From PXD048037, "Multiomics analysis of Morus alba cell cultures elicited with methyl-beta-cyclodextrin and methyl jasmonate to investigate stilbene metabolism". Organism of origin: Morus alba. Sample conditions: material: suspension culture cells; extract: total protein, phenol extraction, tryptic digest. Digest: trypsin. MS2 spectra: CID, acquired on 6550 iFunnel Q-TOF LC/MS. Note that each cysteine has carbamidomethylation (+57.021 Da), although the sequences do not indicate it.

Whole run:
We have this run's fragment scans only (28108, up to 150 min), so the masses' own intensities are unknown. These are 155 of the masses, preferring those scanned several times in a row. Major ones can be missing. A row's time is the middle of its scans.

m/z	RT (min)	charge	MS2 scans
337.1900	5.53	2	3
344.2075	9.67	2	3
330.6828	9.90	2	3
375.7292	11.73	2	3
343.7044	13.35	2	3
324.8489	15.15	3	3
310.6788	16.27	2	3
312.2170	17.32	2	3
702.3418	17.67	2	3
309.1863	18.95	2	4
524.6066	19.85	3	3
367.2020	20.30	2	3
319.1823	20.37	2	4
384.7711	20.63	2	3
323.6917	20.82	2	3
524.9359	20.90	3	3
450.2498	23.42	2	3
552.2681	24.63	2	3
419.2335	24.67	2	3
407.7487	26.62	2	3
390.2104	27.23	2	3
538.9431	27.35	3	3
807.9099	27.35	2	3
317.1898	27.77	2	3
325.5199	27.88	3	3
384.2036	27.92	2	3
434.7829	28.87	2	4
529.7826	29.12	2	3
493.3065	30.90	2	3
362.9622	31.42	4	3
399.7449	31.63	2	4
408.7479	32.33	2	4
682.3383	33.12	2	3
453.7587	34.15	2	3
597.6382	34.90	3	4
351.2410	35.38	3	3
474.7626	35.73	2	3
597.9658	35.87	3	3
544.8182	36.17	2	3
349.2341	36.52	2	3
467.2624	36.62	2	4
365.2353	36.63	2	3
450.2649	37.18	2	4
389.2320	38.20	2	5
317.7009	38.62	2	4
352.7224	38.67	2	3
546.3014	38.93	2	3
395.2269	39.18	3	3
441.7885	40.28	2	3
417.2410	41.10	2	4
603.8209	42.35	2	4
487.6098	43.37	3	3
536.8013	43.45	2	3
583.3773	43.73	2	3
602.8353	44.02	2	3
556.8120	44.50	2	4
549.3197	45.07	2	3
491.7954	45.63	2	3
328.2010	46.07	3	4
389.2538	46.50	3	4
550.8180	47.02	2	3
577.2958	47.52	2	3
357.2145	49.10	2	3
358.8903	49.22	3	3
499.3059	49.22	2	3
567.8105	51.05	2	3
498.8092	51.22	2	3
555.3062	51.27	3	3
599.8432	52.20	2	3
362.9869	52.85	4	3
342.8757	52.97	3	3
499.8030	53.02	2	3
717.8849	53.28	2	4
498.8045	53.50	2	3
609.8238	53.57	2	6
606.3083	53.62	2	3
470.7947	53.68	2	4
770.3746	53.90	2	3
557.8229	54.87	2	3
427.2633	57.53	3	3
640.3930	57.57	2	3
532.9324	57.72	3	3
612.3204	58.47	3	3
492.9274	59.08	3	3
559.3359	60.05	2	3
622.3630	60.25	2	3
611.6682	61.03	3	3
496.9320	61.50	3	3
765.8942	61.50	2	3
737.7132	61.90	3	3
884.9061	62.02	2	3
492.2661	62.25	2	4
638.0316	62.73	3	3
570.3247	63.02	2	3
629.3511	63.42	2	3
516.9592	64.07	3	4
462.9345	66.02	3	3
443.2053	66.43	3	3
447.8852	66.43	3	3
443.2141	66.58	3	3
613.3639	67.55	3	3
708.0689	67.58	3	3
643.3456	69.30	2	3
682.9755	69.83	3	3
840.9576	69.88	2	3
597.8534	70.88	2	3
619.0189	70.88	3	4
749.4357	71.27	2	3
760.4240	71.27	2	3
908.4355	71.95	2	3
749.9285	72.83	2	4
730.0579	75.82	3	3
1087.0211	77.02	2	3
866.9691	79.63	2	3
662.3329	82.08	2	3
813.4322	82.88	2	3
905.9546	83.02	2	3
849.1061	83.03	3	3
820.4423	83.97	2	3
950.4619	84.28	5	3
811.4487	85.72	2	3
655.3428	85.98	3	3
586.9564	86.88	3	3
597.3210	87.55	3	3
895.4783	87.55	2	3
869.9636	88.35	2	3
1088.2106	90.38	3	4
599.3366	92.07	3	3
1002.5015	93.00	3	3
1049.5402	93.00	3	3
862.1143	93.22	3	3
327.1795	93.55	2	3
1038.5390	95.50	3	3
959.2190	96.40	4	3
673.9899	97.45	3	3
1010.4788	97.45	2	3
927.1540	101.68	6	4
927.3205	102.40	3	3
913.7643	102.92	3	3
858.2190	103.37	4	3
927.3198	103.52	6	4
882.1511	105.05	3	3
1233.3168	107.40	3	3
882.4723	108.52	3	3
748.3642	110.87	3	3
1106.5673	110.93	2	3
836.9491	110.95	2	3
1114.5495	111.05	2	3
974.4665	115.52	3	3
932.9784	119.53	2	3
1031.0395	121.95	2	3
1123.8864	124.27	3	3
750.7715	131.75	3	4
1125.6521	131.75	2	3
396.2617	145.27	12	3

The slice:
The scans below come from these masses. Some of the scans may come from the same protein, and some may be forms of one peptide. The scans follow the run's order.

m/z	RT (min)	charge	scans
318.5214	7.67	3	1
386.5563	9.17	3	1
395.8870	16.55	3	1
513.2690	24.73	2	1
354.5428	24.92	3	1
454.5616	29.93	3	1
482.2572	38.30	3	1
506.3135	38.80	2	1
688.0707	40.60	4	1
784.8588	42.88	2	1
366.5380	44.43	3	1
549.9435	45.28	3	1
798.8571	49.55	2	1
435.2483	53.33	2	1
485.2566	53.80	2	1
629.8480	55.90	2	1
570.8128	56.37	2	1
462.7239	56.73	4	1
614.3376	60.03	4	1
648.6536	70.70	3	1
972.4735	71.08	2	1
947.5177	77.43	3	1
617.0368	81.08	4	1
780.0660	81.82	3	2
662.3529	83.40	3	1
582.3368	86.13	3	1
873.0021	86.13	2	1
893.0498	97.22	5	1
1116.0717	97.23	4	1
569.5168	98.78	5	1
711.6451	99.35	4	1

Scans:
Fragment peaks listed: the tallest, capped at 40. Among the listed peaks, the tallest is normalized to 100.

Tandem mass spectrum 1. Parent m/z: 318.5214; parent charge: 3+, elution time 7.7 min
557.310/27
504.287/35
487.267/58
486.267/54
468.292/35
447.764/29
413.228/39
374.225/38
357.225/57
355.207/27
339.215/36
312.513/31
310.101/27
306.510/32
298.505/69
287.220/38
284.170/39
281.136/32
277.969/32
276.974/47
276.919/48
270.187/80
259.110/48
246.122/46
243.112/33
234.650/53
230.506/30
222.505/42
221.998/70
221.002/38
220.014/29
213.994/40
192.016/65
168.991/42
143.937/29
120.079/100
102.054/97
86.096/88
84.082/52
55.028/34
Sequence: RISEAIHK
Assignment confidence: strong
Protein: phosphopyruvate hydratase (L484_004312, W9SEQ1, Morus notabilis)
Peaks accounted for: 284.170 y2; 468.292 y4; 234.650 y4++; 357.225 b3; 486.267 b4; 557.310 b5; 339.215 b3-H2O; 312.513 p-H2O+++; 84.082 immonium K-NH3; 86.096 immonium L/I; 102.054 immonium E

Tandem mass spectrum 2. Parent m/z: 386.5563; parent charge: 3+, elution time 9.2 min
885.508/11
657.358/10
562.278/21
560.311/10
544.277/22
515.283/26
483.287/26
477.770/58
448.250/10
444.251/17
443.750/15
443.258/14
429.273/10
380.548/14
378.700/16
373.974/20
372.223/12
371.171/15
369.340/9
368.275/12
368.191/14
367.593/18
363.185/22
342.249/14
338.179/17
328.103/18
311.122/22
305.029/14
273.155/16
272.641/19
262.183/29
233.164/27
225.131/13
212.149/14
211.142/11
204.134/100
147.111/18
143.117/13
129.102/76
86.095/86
Sequence: SGKPLLDKDGK
Assignment confidence: very strong
Protein: 2,3-bisphosphoglycerate-independent phosphoglycerate mutase (L484_022764, W9SCE4, Morus notabilis)
Peaks accounted for: 147.111 y1; 204.134 y2; 562.278 y5; 885.508 y8; 443.258 y8++; 273.155 b3; 483.287 b5; 477.770 b9++; 129.102 y1-H2O; 544.277 y5-H2O; 272.641 y5-H2O++; 657.358 y6-H2O; 380.548 p-H2O+++; 211.142 int PL; 86.095 immonium L/I

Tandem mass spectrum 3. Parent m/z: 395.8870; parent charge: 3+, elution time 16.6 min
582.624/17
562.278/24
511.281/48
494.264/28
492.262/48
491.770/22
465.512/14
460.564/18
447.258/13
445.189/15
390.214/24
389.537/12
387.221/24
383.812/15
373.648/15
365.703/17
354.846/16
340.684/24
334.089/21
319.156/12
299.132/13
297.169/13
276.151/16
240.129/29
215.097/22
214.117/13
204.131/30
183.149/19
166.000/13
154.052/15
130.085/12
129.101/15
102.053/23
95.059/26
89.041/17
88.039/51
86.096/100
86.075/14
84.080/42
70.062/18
Sequence: [Formyl]-SGKPLLDKDGK
Assignment confidence: weak
Alternative assignments: S[Formyl]GKPLLDKDGK - very weak
The peaks do not settle the modification site.
Protein: 2,3-bisphosphoglycerate-independent phosphoglycerate mutase (L484_022764, W9SCE4, Morus notabilis), if the peptide is right
Peaks accounted for (best match): 204.131 y2; 319.156 y3; 447.258 y4; 562.278 y5; 511.281 b5; 491.770 b9++; 129.101 y1-H2O; 130.085 y1-NH3; 494.264 b5-NH3; 88.039 a1; 390.214 p-NH3+++; 70.062 immonium P; 84.080 immonium K-NH3; 86.096 immonium L/I

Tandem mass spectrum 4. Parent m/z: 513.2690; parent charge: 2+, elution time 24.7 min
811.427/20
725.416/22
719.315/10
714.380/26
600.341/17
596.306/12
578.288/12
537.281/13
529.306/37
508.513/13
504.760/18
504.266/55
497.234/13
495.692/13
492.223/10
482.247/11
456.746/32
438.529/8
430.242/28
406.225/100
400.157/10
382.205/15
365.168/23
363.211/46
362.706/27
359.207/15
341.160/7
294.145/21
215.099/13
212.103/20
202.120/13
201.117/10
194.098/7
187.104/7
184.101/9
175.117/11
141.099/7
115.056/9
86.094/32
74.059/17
Sequence: [Acetyl]-ATPNAVAPSR
Assignment confidence: strong
Protein: Small ribosomal subunit protein uS2 (L484_003583, W9RF52, Morus notabilis)
Peaks accounted for: 175.117 y1; 359.207 y3; 430.242 y4; 529.306 y5; 600.341 y6; 714.380 y7; 811.427 y8; 406.225 y8++; 456.746 y9++; 215.099 b2; 497.234 b5; 596.306 b6; 294.145 b3-H2O; 578.288 b6-H2O; 187.104 a2; 504.266 p-H2O++; 504.760 p-NH3++; 212.103 int PN; 382.205 int PNAV; 74.059 immonium T

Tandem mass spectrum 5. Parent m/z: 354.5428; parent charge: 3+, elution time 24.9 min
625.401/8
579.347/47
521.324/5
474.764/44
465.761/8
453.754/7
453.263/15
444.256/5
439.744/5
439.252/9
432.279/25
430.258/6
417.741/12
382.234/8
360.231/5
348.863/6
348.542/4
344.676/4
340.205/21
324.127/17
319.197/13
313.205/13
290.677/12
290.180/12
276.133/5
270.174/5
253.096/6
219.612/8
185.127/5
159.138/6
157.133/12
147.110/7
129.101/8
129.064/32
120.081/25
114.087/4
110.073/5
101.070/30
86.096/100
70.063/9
Sequence: LADHPK[Carbamyl]LPK
Assignment confidence: weak
Alternative assignments: LADHPKLPK[Carbamyl] - very weak
The peaks do not settle the modification site.
Protein: 2,3-bisphosphoglycerate-independent phosphoglycerate mutase (L484_022764, W9SCE4, Morus notabilis)
Peaks accounted for (best match): 147.110 y1; 625.401 y5; 313.205 y5++; 439.252 y7++; 474.764 y8++; 185.127 b2; 129.101 y1-H2O; 465.761 y8-H2O++; 344.676 b6-NH3++; 157.133 a2; 348.542 p-H2O+++; 348.863 p-NH3+++; 324.127 int ADH; 70.063 immonium P; 86.096 immonium L/I; 110.073 immonium H

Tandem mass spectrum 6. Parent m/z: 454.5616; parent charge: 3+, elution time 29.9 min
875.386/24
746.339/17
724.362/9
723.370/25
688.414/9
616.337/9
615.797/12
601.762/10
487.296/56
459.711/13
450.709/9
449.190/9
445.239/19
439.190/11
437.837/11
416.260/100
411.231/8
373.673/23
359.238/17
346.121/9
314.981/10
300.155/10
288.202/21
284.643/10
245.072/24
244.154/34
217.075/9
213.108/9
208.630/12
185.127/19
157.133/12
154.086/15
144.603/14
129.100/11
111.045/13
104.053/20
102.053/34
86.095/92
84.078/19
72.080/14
Sequence: LKEMEDEAGALR
Assignment confidence: strong
Protein: Polyadenylate-binding protein 2 (L484_017089, W9S1J9, Morus notabilis)
Peaks accounted for: 288.202 y2; 144.603 y2++; 359.238 y3; 416.260 y4; 487.296 y5; 244.154 y5++; 616.337 y6; 746.339 b6; 373.673 b6++; 875.386 b7; 300.155 y6-NH3++; 615.797 y11-H2O++; 157.133 int AL-CO; 185.127 int AL; 86.095 immonium L/I; 104.053 immonium M

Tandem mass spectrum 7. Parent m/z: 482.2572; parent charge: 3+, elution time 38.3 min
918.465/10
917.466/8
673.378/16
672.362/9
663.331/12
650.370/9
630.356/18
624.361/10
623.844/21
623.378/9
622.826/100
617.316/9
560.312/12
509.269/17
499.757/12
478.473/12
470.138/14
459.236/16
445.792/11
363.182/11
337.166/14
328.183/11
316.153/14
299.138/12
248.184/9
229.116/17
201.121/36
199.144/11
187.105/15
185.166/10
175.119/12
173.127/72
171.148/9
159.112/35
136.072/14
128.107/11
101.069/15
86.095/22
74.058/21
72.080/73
Sequence: none found

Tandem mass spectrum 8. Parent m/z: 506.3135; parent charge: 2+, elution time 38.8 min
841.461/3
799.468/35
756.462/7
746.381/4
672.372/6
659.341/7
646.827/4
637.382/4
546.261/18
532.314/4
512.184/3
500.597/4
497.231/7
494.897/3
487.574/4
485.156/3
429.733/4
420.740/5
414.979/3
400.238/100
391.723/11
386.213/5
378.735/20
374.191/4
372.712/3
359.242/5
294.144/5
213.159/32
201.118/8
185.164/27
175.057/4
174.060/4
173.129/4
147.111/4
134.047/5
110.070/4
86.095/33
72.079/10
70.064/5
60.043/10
Sequence: unknown

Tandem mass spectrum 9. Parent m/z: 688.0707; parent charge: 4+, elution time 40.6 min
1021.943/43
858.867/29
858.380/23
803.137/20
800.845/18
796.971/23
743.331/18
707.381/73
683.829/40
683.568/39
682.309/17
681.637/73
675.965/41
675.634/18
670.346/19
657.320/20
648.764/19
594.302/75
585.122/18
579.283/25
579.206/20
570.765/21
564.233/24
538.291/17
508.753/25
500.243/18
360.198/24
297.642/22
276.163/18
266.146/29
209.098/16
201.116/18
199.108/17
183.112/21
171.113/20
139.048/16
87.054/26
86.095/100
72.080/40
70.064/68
Sequence: AHGTAVGLPTEDDM[Oxidation]GNSEVGHNALGAGR
Assignment confidence: weak
Protein: 2,3-bisphosphoglycerate-independent phosphoglycerate mutase (L484_022764, W9SCE4, Morus notabilis), if the peptide is right
Peaks accounted for: 360.198 y4; 800.845 y16++; 858.380 y17++; 1021.943 y20++; 681.637 y20+++; 594.302 b7; 707.381 b8; 508.753 b11-H2O++; 683.568 p-H2O++++; 171.113 int AV; 199.108 int PT; 70.064 immonium P; 72.080 immonium V; 86.095 immonium L/I; 87.054 immonium N

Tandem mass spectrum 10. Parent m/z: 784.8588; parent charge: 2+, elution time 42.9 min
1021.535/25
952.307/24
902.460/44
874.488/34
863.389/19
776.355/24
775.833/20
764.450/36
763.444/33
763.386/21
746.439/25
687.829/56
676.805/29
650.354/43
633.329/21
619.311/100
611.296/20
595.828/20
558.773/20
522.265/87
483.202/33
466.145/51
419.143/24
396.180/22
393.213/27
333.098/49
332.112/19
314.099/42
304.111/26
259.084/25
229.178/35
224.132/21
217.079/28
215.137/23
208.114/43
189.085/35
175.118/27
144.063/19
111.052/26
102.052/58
Sequence: DTDSEEELKEAFR
Assignment confidence: very strong
Protein: Calmodulin-related protein (L484_022525, W9SI08, Morus notabilis)
Peaks accounted for: 175.118 y1; 522.265 y4; 650.354 y5; 763.444 y6; 1021.535 y8; 619.311 y10++; 217.079 b2; 332.112 b3; 419.143 b4; 633.329 y5-NH3; 874.488 y7-H2O; 314.099 b3-H2O; 189.085 a2; 304.111 a3; 776.355 p-NH3++

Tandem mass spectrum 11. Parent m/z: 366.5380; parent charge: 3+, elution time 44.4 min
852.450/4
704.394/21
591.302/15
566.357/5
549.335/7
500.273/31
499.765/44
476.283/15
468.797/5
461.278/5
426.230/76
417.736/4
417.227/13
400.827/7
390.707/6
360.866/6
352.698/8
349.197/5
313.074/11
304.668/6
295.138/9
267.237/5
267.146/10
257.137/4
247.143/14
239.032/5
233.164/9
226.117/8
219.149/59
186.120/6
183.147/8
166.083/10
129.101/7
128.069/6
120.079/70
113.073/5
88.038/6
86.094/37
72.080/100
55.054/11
Sequence: VFFLDGSGKK
Assignment confidence: very strong
Protein: inorganic diphosphatase (L484_010420, W9QRG5, Morus notabilis)
Peaks accounted for: 476.283 y5; 591.302 y6; 704.394 y7; 352.698 y7++; 426.230 y8++; 499.765 y9++; 247.143 b2; 129.101 y1-H2O; 417.227 y8-H2O++; 219.149 a2; 360.866 p-NH3+++; 72.080 immonium V; 86.094 immonium L/I; 88.038 immonium D; 120.079 immonium F

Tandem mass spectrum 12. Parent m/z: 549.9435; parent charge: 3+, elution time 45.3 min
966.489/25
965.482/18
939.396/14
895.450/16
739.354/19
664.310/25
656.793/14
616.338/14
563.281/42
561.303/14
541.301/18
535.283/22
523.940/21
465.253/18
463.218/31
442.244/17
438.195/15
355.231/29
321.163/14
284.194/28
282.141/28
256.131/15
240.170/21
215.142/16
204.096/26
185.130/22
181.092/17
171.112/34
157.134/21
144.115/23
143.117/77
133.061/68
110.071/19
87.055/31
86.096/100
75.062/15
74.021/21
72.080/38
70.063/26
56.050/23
Sequence: GILAIDESNATCGK[Carbamyl]R
Assignment confidence: very weak
Protein: Fructose-bisphosphate aldolase (L484_025843, W9R2N5, Morus notabilis), if the peptide is right
Peaks accounted for: 563.281 y4; 282.141 y4++; 664.310 y5; 739.354 y13++; 171.112 b2; 284.194 b3; 355.231 b4; 895.450 b9-H2O; 966.489 b10-H2O; 143.117 a2; 86.096 immonium L/I; 87.055 immonium N

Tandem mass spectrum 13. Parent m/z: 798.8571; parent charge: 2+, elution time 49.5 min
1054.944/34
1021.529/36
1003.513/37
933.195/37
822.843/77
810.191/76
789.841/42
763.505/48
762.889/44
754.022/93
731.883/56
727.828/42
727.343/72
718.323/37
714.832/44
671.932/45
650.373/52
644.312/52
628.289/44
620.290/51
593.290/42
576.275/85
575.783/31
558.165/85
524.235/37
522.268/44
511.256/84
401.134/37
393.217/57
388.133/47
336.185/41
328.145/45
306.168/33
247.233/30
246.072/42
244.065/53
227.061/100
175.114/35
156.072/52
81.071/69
Sequence: [Formyl]-DTDSEEELKEAFR
Assignment confidence: moderate
Protein: Calmodulin-related protein (L484_022525, W9SI08, Morus notabilis), if the peptide is right
Peaks accounted for: 393.217 y3; 522.268 y4; 650.373 y5; 1021.529 y8; 575.783 y9++; 727.343 y12++; 1003.513 y8-H2O; 558.165 b5-H2O; 789.841 p-H2O++; 388.133 int EEE

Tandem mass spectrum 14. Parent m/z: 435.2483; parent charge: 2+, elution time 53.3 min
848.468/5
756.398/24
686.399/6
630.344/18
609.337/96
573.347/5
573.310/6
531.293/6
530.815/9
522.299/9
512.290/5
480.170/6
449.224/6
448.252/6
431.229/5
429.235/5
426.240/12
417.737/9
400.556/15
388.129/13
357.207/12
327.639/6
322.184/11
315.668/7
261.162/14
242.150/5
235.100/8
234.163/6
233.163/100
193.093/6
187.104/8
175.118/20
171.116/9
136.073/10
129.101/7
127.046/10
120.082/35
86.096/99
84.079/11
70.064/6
Sequence: LFSTVFR
Assignment confidence: very strong
Protein: Nuclear pore complex protein (L484_012581, W9QKS5, Morus notabilis)
Peaks accounted for: 175.118 y1; 322.184 y2; 522.299 y4; 609.337 y5; 756.398 y6; 261.162 b2; 431.229 b4-H2O; 233.163 a2; 426.240 p-H2O++; 86.096 immonium L/I; 120.082 immonium F

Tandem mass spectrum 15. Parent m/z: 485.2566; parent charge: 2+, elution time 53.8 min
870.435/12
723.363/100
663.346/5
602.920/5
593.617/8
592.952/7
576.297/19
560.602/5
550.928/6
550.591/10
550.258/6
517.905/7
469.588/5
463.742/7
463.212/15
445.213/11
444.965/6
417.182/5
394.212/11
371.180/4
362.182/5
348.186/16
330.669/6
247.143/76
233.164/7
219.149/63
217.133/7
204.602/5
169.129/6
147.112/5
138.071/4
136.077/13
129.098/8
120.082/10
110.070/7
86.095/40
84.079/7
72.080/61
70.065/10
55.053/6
Compared with scan 11, the neutral mass is about 128.09 Da lighter. The peaks in common include scan 11's b2. Shifted by that mass, divided by the ion's charge: that scan's y5 to 348.186 (y4 here), y6 to 463.212 (y5 here), y7 to 576.297 (y6 here), y8++ to 362.182 (y7++ here).
Sequence: VFFLDGSGK
Assignment confidence: very strong
Protein: inorganic diphosphatase (L484_010420, W9QRG5, Morus notabilis)
Peaks accounted for: 147.112 y1; 348.186 y4; 463.212 y5; 576.297 y6; 723.363 y7; 362.182 y7++; 870.435 y8; 247.143 b2; 394.212 b3; 219.149 a2; 72.080 immonium V; 84.079 immonium K-NH3; 86.095 immonium L/I; 120.082 immonium F

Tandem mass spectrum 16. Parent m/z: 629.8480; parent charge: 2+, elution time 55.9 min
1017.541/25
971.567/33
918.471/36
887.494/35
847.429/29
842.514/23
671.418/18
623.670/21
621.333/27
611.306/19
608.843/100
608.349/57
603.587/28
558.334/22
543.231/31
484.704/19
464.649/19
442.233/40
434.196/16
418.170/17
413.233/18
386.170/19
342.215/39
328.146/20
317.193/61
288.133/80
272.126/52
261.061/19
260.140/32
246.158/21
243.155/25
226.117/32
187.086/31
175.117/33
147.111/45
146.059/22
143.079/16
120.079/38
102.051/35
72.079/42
Sequence: TWEK[Carbamyl]LQLAAR
Assignment confidence: strong
Protein: Small ribosomal subunit protein uS2 (L484_003583, W9RF52, Morus notabilis)
Peaks accounted for: 175.117 y1; 246.158 y2; 317.193 y3; 558.334 y5; 671.418 y6; 842.514 y7; 971.567 y8; 288.133 b2; 260.140 a2; 621.333 p-NH3++

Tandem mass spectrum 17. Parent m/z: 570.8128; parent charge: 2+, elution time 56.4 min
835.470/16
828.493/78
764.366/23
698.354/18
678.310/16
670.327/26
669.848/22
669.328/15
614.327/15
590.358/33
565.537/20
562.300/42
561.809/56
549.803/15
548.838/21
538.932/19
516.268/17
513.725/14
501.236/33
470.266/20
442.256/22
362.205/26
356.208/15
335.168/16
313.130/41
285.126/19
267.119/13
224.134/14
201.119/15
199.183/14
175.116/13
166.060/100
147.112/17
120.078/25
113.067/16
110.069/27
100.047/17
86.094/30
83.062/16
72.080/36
Sequence: unidentified

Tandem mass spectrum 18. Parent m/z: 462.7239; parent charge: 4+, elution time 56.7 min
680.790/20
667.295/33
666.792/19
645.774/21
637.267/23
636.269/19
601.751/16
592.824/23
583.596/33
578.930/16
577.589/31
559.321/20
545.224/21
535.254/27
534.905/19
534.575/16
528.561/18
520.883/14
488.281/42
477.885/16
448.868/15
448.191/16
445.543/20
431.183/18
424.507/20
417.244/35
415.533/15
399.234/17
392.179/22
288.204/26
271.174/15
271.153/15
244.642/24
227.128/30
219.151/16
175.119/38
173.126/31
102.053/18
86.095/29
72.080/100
Sequence: VFDKDQNGFISAAELR with a potassium ion in place of a proton (+37.956 Da) (unlocalised)
Assignment confidence: strong
Protein: Calmodulin-related protein (L484_022525, W9SI08, Morus notabilis)
Peaks accounted for: 175.119 y1; 288.204 y2; 417.244 y3; 488.281 y4; 244.642 y4++; 559.321 y5; 534.575 y14+++; 583.596 y15+++; 545.224 b9++; 680.790 b12++; 271.174 y2-NH3; 399.234 y3-H2O; 636.269 b11-H2O++; 219.151 a2; 72.080 immonium V; 86.095 immonium L/I; 534.905 y14+++ M+1

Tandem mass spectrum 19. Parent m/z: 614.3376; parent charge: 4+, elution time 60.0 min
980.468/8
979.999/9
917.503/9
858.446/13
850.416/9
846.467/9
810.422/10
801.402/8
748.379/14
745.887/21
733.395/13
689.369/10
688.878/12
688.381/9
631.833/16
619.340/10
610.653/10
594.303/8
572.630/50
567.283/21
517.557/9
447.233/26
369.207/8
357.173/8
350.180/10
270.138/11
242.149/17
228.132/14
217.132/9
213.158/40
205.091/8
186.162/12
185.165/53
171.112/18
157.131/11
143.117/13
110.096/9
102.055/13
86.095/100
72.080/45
Sequence: VIVAIENPQDITVQSARPYGQR
Assignment confidence: strong
Protein: Small ribosomal subunit protein uS2 (L484_003583, W9RF52, Morus notabilis)
Peaks accounted for: 631.833 y11++; 688.381 y12++; 745.887 y13++; 858.446 y15++; 572.630 y15+++; 610.653 y16+++; 979.999 y17++; 213.158 b2; 801.402 y14-NH3++; 185.165 a2; 143.117 int VA-CO; 171.112 int VA; 72.080 immonium V; 86.095 immonium L/I; 102.055 immonium E; 688.878 y12++ M+1

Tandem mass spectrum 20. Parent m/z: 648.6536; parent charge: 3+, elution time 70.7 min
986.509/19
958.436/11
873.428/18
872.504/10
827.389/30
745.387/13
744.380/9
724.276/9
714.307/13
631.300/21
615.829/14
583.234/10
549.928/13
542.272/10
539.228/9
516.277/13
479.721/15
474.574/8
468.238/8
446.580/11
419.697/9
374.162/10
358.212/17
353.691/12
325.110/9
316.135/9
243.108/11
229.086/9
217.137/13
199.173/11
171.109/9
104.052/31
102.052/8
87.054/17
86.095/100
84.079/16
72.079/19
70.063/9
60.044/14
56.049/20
Sequence: NQADVDAIMLEIDGTPNK
Assignment confidence: very strong
Protein: phosphopyruvate hydratase (L484_004312, W9SEQ1, Morus notabilis)
Peaks accounted for: 358.212 y3; 516.277 y5; 631.300 y6; 744.380 y7; 873.428 y8; 986.509 y9; 615.829 y11++; 243.108 b2; 714.307 b7; 827.389 b8; 958.436 b9; 87.054 a1; 70.063 immonium P; 72.079 immonium V; 86.095 immonium L/I; 104.052 immonium M

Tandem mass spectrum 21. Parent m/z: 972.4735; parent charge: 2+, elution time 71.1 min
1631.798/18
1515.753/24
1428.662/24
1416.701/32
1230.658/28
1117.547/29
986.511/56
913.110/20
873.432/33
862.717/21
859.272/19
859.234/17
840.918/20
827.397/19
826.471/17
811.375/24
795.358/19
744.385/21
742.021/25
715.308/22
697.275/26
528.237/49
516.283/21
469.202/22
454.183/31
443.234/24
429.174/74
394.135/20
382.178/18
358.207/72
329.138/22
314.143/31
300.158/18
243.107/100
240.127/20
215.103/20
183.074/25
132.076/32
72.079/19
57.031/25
Same neutral mass as scan 20, at another charge and at about the same time. Shared peaks include scan 20's b2, b8, y3, y5, y7, y8 and y9.
Sequence: NQADVDAIMLEIDGTPNK
Assignment confidence: very strong
Protein: phosphopyruvate hydratase (L484_004312, W9SEQ1, Morus notabilis)
Peaks accounted for: 358.207 y3; 516.283 y5; 744.385 y7; 873.432 y8; 986.511 y9; 1117.547 y10; 1230.658 y11; 1416.701 y13; 1515.753 y14; 243.107 b2; 314.143 b3; 429.174 b4; 528.237 b5; 827.397 b8; 1428.662 b13; 697.275 b7-NH3; 215.103 int DV; 72.079 immonium V

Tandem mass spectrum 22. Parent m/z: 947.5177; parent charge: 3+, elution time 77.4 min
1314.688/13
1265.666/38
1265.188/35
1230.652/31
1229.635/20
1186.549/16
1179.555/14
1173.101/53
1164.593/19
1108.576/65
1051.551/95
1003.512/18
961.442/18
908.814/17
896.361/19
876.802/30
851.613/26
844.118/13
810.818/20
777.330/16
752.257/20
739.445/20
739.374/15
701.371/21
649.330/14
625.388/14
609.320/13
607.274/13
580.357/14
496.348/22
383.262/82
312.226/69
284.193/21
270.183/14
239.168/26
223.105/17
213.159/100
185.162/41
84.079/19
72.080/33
Sequence: VIVAIENPQDMIVQSARPYGQTAVLK
Assignment confidence: weak
Protein: a variant or close relative of Small ribosomal subunit protein uS2 (L484_003583, W9RF52, Morus notabilis), if the peptide is right
Peaks accounted for: 1051.551 y19++; 1108.576 y20++; 1173.101 y21++; 1229.635 y22++; 1314.688 y24++; 213.159 b2; 312.226 b3; 383.262 b4; 496.348 b5; 625.388 b6; 701.371 y13-NH3++; 1164.593 y21-NH3++; 185.162 a2; 72.080 immonium V

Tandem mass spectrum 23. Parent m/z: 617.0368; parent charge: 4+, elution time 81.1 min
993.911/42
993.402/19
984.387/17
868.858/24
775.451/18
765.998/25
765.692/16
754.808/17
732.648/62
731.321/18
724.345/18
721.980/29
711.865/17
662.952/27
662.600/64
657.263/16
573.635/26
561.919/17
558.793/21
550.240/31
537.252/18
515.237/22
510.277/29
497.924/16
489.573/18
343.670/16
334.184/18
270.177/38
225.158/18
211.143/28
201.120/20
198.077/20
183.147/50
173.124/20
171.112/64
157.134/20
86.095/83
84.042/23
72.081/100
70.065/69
Sequence: none found

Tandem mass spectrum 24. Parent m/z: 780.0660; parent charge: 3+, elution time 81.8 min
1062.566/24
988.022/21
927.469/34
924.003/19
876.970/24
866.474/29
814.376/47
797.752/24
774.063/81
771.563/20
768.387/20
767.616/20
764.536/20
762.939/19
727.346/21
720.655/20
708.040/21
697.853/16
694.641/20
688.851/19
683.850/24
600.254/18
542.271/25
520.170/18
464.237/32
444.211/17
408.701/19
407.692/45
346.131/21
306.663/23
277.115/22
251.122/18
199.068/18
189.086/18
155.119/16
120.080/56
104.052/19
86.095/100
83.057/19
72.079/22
Sequence: ESFQN[Deamidated]GTLHLIGLLSDGGVHSR
Assignment confidence: strong
Protein: 2,3-bisphosphoglycerate-independent phosphoglycerate mutase (L484_022764, W9SCE4, Morus notabilis)
Peaks accounted for: 306.663 y6++; 727.346 y7; 814.376 y8; 407.692 y8++; 927.469 y9; 464.237 y9++; 866.474 y17++; 924.003 y18++; 988.022 y19++; 708.040 y20+++; 199.068 b2-H2O; 697.853 b13-NH3++; 189.086 a2; 774.063 p-H2O+++; 72.079 immonium V; 86.095 immonium L/I; 120.080 immonium F

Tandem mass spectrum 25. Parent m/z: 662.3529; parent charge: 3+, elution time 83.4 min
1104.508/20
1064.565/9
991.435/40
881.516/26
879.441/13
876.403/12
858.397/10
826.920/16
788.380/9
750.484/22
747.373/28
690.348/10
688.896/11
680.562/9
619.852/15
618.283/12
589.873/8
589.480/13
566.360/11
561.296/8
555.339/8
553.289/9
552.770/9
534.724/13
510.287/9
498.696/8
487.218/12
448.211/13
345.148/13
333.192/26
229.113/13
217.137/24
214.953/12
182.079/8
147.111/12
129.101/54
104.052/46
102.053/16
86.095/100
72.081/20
Sequence: VKPLGALAMIDEGELDWK
Assignment confidence: very strong
Protein: inorganic diphosphatase (L484_010420, W9QRG5, Morus notabilis)
Peaks accounted for: 147.111 y1; 333.192 y2; 448.211 y3; 561.296 y4; 690.348 y5; 747.373 y6; 876.403 y7; 991.435 y8; 1104.508 y9; 552.770 y9++; 618.283 y10++; 879.441 y16++; 566.360 b6; 750.484 b8; 881.516 b9; 619.852 b12++; 826.920 b16++; 129.101 y1-H2O; 858.397 y7-H2O; 487.218 y8-H2O++; 72.081 immonium V; 86.095 immonium L/I; 102.053 immonium E; 104.052 immonium M

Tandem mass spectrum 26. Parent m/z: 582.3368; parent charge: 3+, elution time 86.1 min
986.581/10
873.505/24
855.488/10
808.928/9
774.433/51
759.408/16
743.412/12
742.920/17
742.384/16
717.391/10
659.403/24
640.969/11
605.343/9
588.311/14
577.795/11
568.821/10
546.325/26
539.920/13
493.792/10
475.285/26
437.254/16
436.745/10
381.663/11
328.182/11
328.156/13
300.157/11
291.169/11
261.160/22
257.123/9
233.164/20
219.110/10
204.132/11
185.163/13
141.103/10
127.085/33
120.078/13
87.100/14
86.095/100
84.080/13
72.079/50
Sequence: IFAQGAK[Carbamyl]LVDLALASGK
Assignment confidence: strong
Protein: 2,3-bisphosphoglycerate-independent phosphoglycerate mutase (L484_022764, W9SCE4, Morus notabilis)
Peaks accounted for: 204.132 y2; 291.169 y3; 475.285 y5; 546.325 y6; 659.403 y7; 774.433 y8; 873.505 y9; 437.254 y9++; 986.581 y10; 493.792 y10++; 742.920 y15++; 261.160 b2; 588.311 b6; 759.408 b7; 436.745 b8++; 855.488 y9-H2O; 742.384 b7-NH3; 233.164 a2; 219.110 int FA; 257.123 int AQG; 72.079 immonium V; 84.080 immonium K-NH3; 86.095 immonium L/I; 120.078 immonium F; 87.100 immonium L/I M+1

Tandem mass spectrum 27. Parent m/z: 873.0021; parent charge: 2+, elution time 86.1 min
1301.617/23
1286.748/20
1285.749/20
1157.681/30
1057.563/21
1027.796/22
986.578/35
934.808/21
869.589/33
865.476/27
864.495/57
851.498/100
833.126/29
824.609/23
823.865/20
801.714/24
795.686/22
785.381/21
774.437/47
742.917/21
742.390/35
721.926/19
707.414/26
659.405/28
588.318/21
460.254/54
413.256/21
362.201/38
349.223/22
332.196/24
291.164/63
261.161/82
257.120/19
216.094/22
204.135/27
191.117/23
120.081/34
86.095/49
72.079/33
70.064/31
Same neutral mass as scan 26, in a different charge state and at about the same time. Shared peaks include scan 26's b2, b6, y2, y3, y7, y8, y10 and y15++.
Sequence: IFAQGAK[Carbamyl]LVDLALASGK
Assignment confidence: strong
Protein: 2,3-bisphosphoglycerate-independent phosphoglycerate mutase (L484_022764, W9SCE4, Morus notabilis)
Peaks accounted for: 204.135 y2; 291.164 y3; 362.201 y4; 659.405 y7; 774.437 y8; 986.578 y10; 1157.681 y11; 1285.749 y13; 707.414 y14++; 742.917 y15++; 261.161 b2; 332.196 b3; 460.254 b4; 588.318 b6; 742.390 b7-NH3; 864.495 p-NH3++; 72.079 immonium V; 86.095 immonium L/I; 120.081 immonium F; 1286.748 y13 M+1

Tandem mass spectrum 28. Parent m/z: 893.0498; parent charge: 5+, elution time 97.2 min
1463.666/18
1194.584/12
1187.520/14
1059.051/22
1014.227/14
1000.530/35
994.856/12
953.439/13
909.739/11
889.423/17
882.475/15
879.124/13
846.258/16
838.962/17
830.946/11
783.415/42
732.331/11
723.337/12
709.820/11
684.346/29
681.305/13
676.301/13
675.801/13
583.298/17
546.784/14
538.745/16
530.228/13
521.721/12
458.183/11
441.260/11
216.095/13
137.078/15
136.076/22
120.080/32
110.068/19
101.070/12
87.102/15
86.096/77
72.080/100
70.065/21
Sequence: LREETNSNDQYLPPFVIVDENGKPVGPIVDGDAVVTFNFR
Assignment confidence: weak
Protein: 2,3-bisphosphoglycerate-independent phosphoglycerate mutase (L484_022764, W9SCE4, Morus notabilis), if the peptide is right
Peaks accounted for: 583.298 y4; 684.346 y5; 783.415 y6; 882.475 y7; 530.228 b9++; 1187.520 b10; 675.801 b11++; 1463.666 b12; 732.331 b12++; 521.721 b9-NH3++; 723.337 b12-H2O++; 216.095 int TN; 458.183 int VDEN; 70.065 immonium P; 72.080 immonium V; 86.096 immonium L/I; 101.070 immonium Q; 120.080 immonium F; 136.076 immonium Y; 676.301 b11++ M+1

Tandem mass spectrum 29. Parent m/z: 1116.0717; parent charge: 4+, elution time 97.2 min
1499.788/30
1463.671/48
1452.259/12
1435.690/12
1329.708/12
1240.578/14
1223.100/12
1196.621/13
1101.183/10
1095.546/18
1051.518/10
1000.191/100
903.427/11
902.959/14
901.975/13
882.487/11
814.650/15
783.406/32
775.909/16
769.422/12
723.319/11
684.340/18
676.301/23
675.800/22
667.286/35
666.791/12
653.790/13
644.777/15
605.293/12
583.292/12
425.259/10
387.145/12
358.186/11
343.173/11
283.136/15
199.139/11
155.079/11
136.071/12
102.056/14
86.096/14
Sequence: LREETNSNDQYLPPFVIVDENGKPVGPIVDGDAVVTFNFR
Assignment confidence: weak
Protein: 2,3-bisphosphoglycerate-independent phosphoglycerate mutase (L484_022764, W9SCE4, Morus notabilis), if the peptide is right
Peaks accounted for: 583.292 y4; 684.340 y5; 783.406 y6; 882.487 y7; 1240.578 y11; 901.975 y17++; 1223.100 y23++; 1499.788 y28++; 1000.191 y28+++; 675.800 b11++; 1463.671 b12; 1051.518 y9-NH3; 666.791 b11-H2O++; 667.286 b11-NH3++; 86.096 immonium L/I; 102.056 immonium E; 676.301 b11++ M+1

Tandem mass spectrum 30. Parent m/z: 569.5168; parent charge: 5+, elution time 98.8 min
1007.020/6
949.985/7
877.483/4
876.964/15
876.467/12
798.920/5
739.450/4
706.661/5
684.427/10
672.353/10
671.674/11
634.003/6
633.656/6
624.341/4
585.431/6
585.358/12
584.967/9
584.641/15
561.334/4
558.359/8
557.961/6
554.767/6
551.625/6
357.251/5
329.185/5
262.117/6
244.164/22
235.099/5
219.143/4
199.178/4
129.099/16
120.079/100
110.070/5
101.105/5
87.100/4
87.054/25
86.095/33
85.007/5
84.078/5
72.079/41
Sequence: KVSPWHDIPLHLGDGVFNFVVEIPK
Assignment confidence: strong
Protein: inorganic diphosphatase (L484_010420, W9QRG5, Morus notabilis)
Peaks accounted for: 244.164 y2; 357.251 y3; 585.358 y5; 684.427 y6; 551.625 b15+++; 876.467 b16++; 584.641 b16+++; 949.985 b17++; 633.656 b17+++; 1007.020 b18++; 671.674 b18+++; 262.117 int FN; 72.079 immonium V; 86.095 immonium L/I; 87.054 immonium N; 110.070 immonium H; 120.079 immonium F; 87.100 immonium L/I M+1; 876.964 b16++ M+1

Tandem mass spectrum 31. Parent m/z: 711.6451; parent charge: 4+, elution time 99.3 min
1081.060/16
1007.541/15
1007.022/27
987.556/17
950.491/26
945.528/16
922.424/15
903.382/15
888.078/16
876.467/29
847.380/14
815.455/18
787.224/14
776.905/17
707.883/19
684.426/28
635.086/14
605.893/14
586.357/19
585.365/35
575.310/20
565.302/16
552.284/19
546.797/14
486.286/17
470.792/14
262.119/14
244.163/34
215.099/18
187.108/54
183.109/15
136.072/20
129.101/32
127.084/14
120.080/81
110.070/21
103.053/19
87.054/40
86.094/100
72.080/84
The same neutral mass as scan 30, in a different charge state. Shared peaks include scan 30's b16++, b18++, y2, y5 and y6.
Sequence: KVSPWHDIPLHLGDGVFNFVVEIPK
Assignment confidence: strong
Protein: inorganic diphosphatase (L484_010420, W9QRG5, Morus notabilis)
Peaks accounted for: 244.163 y2; 486.286 y4; 585.365 y5; 684.426 y6; 945.528 y8; 876.467 b16++; 1007.022 b18++; 129.101 y1-H2O; 187.108 int VS; 262.119 int FN; 72.080 immonium V; 86.094 immonium L/I; 87.054 immonium N; 110.070 immonium H; 120.080 immonium F

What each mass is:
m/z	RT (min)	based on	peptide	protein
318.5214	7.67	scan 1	RISEAIHK	phosphopyruvate hydratase (W9SEQ1)
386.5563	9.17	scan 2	SGKPLLDKDGK	2,3-bisphosphoglycerate-independent phosphoglycerate mutase (W9SCE4)
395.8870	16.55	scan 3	[Formyl]-SGKPLLDKDGK (only a guess)	2,3-bisphosphoglycerate-independent phosphoglycerate mutase (W9SCE4), if the peptide is right
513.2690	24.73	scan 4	[Acetyl]-ATPNAVAPSR	Small ribosomal subunit protein uS2 (W9RF52)
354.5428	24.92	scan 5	LADHPK[Carbamyl]LPK (site uncertain)	2,3-bisphosphoglycerate-independent phosphoglycerate mutase (W9SCE4)
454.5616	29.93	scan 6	LKEMEDEAGALR	Polyadenylate-binding protein 2 (W9S1J9)
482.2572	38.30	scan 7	unlabelled	-
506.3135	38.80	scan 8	unlabelled	-
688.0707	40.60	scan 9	AHGTAVGLPTEDDM[Oxidation]GNSEVGHNALGAGR (uncertain)	2,3-bisphosphoglycerate-independent phosphoglycerate mutase (W9SCE4), if the peptide is right
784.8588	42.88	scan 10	DTDSEEELKEAFR	Calmodulin-related protein (W9SI08)
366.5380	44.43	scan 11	VFFLDGSGKK	inorganic diphosphatase (W9QRG5)
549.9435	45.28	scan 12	GILAIDESNATCGK[Carbamyl]R (only a guess)	Fructose-bisphosphate aldolase (W9R2N5), if the peptide is right
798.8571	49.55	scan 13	[Formyl]-DTDSEEELKEAFR (uncertain)	Calmodulin-related protein (W9SI08), if the peptide is right
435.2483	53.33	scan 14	LFSTVFR	Nuclear pore complex protein (W9QKS5)
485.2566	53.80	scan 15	VFFLDGSGK	inorganic diphosphatase (W9QRG5)
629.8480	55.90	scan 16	TWEK[Carbamyl]LQLAAR	Small ribosomal subunit protein uS2 (W9RF52)
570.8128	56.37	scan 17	unlabelled	-
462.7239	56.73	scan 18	VFDKDQNGFISAAELR, carrying a potassium ion in place of a proton (+37.956 Da) at an undetermined site	Calmodulin-related protein (W9SI08)
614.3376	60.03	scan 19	VIVAIENPQDITVQSARPYGQR	Small ribosomal subunit protein uS2 (W9RF52)
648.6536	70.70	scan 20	NQADVDAIMLEIDGTPNK	phosphopyruvate hydratase (W9SEQ1)
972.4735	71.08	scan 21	NQADVDAIMLEIDGTPNK	phosphopyruvate hydratase (W9SEQ1)
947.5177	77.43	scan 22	VIVAIENPQDMIVQSARPYGQTAVLK (uncertain)	a variant or close relative of Small ribosomal subunit protein uS2 (W9RF52), if the peptide is right
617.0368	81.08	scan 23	unlabelled	-
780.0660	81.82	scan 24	ESFQN[Deamidated]GTLHLIGLLSDGGVHSR	2,3-bisphosphoglycerate-independent phosphoglycerate mutase (W9SCE4)
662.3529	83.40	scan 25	VKPLGALAMIDEGELDWK	inorganic diphosphatase (W9QRG5)
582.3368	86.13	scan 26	IFAQGAK[Carbamyl]LVDLALASGK	2,3-bisphosphoglycerate-independent phosphoglycerate mutase (W9SCE4)
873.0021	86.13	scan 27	IFAQGAK[Carbamyl]LVDLALASGK	2,3-bisphosphoglycerate-independent phosphoglycerate mutase (W9SCE4)
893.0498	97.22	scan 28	LREETNSNDQYLPPFVIVDENGKPVGPIVDGDAVVTFNFR (uncertain)	2,3-bisphosphoglycerate-independent phosphoglycerate mutase (W9SCE4), if the peptide is right
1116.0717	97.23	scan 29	LREETNSNDQYLPPFVIVDENGKPVGPIVDGDAVVTFNFR (uncertain)	2,3-bisphosphoglycerate-independent phosphoglycerate mutase (W9SCE4), if the peptide is right
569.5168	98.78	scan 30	KVSPWHDIPLHLGDGVFNFVVEIPK	inorganic diphosphatase (W9QRG5)
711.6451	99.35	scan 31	KVSPWHDIPLHLGDGVFNFVVEIPK	inorganic diphosphatase (W9QRG5)

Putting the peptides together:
- Scans 1, 20 and 21: 2 peptides of phosphopyruvate hydratase (L484_004312, W9SEQ1, Morus notabilis). These scans cover residues 147-164 and 390-397 of its 538 residues.
- Scans 2, 5, 24, 26 and 27: 4 peptides of 2,3-bisphosphoglycerate-independent phosphoglycerate mutase (L484_022764, W9SCE4, Morus notabilis). These scans cover residues 10-18, 93-109, 121-142 and 484-494 of its 559 residues. Scans 3, 9, 28 and 29 may belong here too.
- Scans 4, 16 and 19: 3 peptides of Small ribosomal subunit protein uS2 (L484_003583, W9RF52, Morus notabilis). These scans cover residues 2-11 and 59-90 of its 308 residues. Scan 22 may belong here too.
- Scans 10 and 18: 2 peptides of Calmodulin-related protein (L484_022525, W9SI08, Morus notabilis). These scans cover residues 79-107 of its 149 residues. Scan 13 may belong here too.
- Scans 11, 15, 25, 30 and 31: 4 peptides of inorganic diphosphatase (L484_010420, W9QRG5, Morus notabilis). These scans cover residues 73-106 and 188-205 of its 297 residues.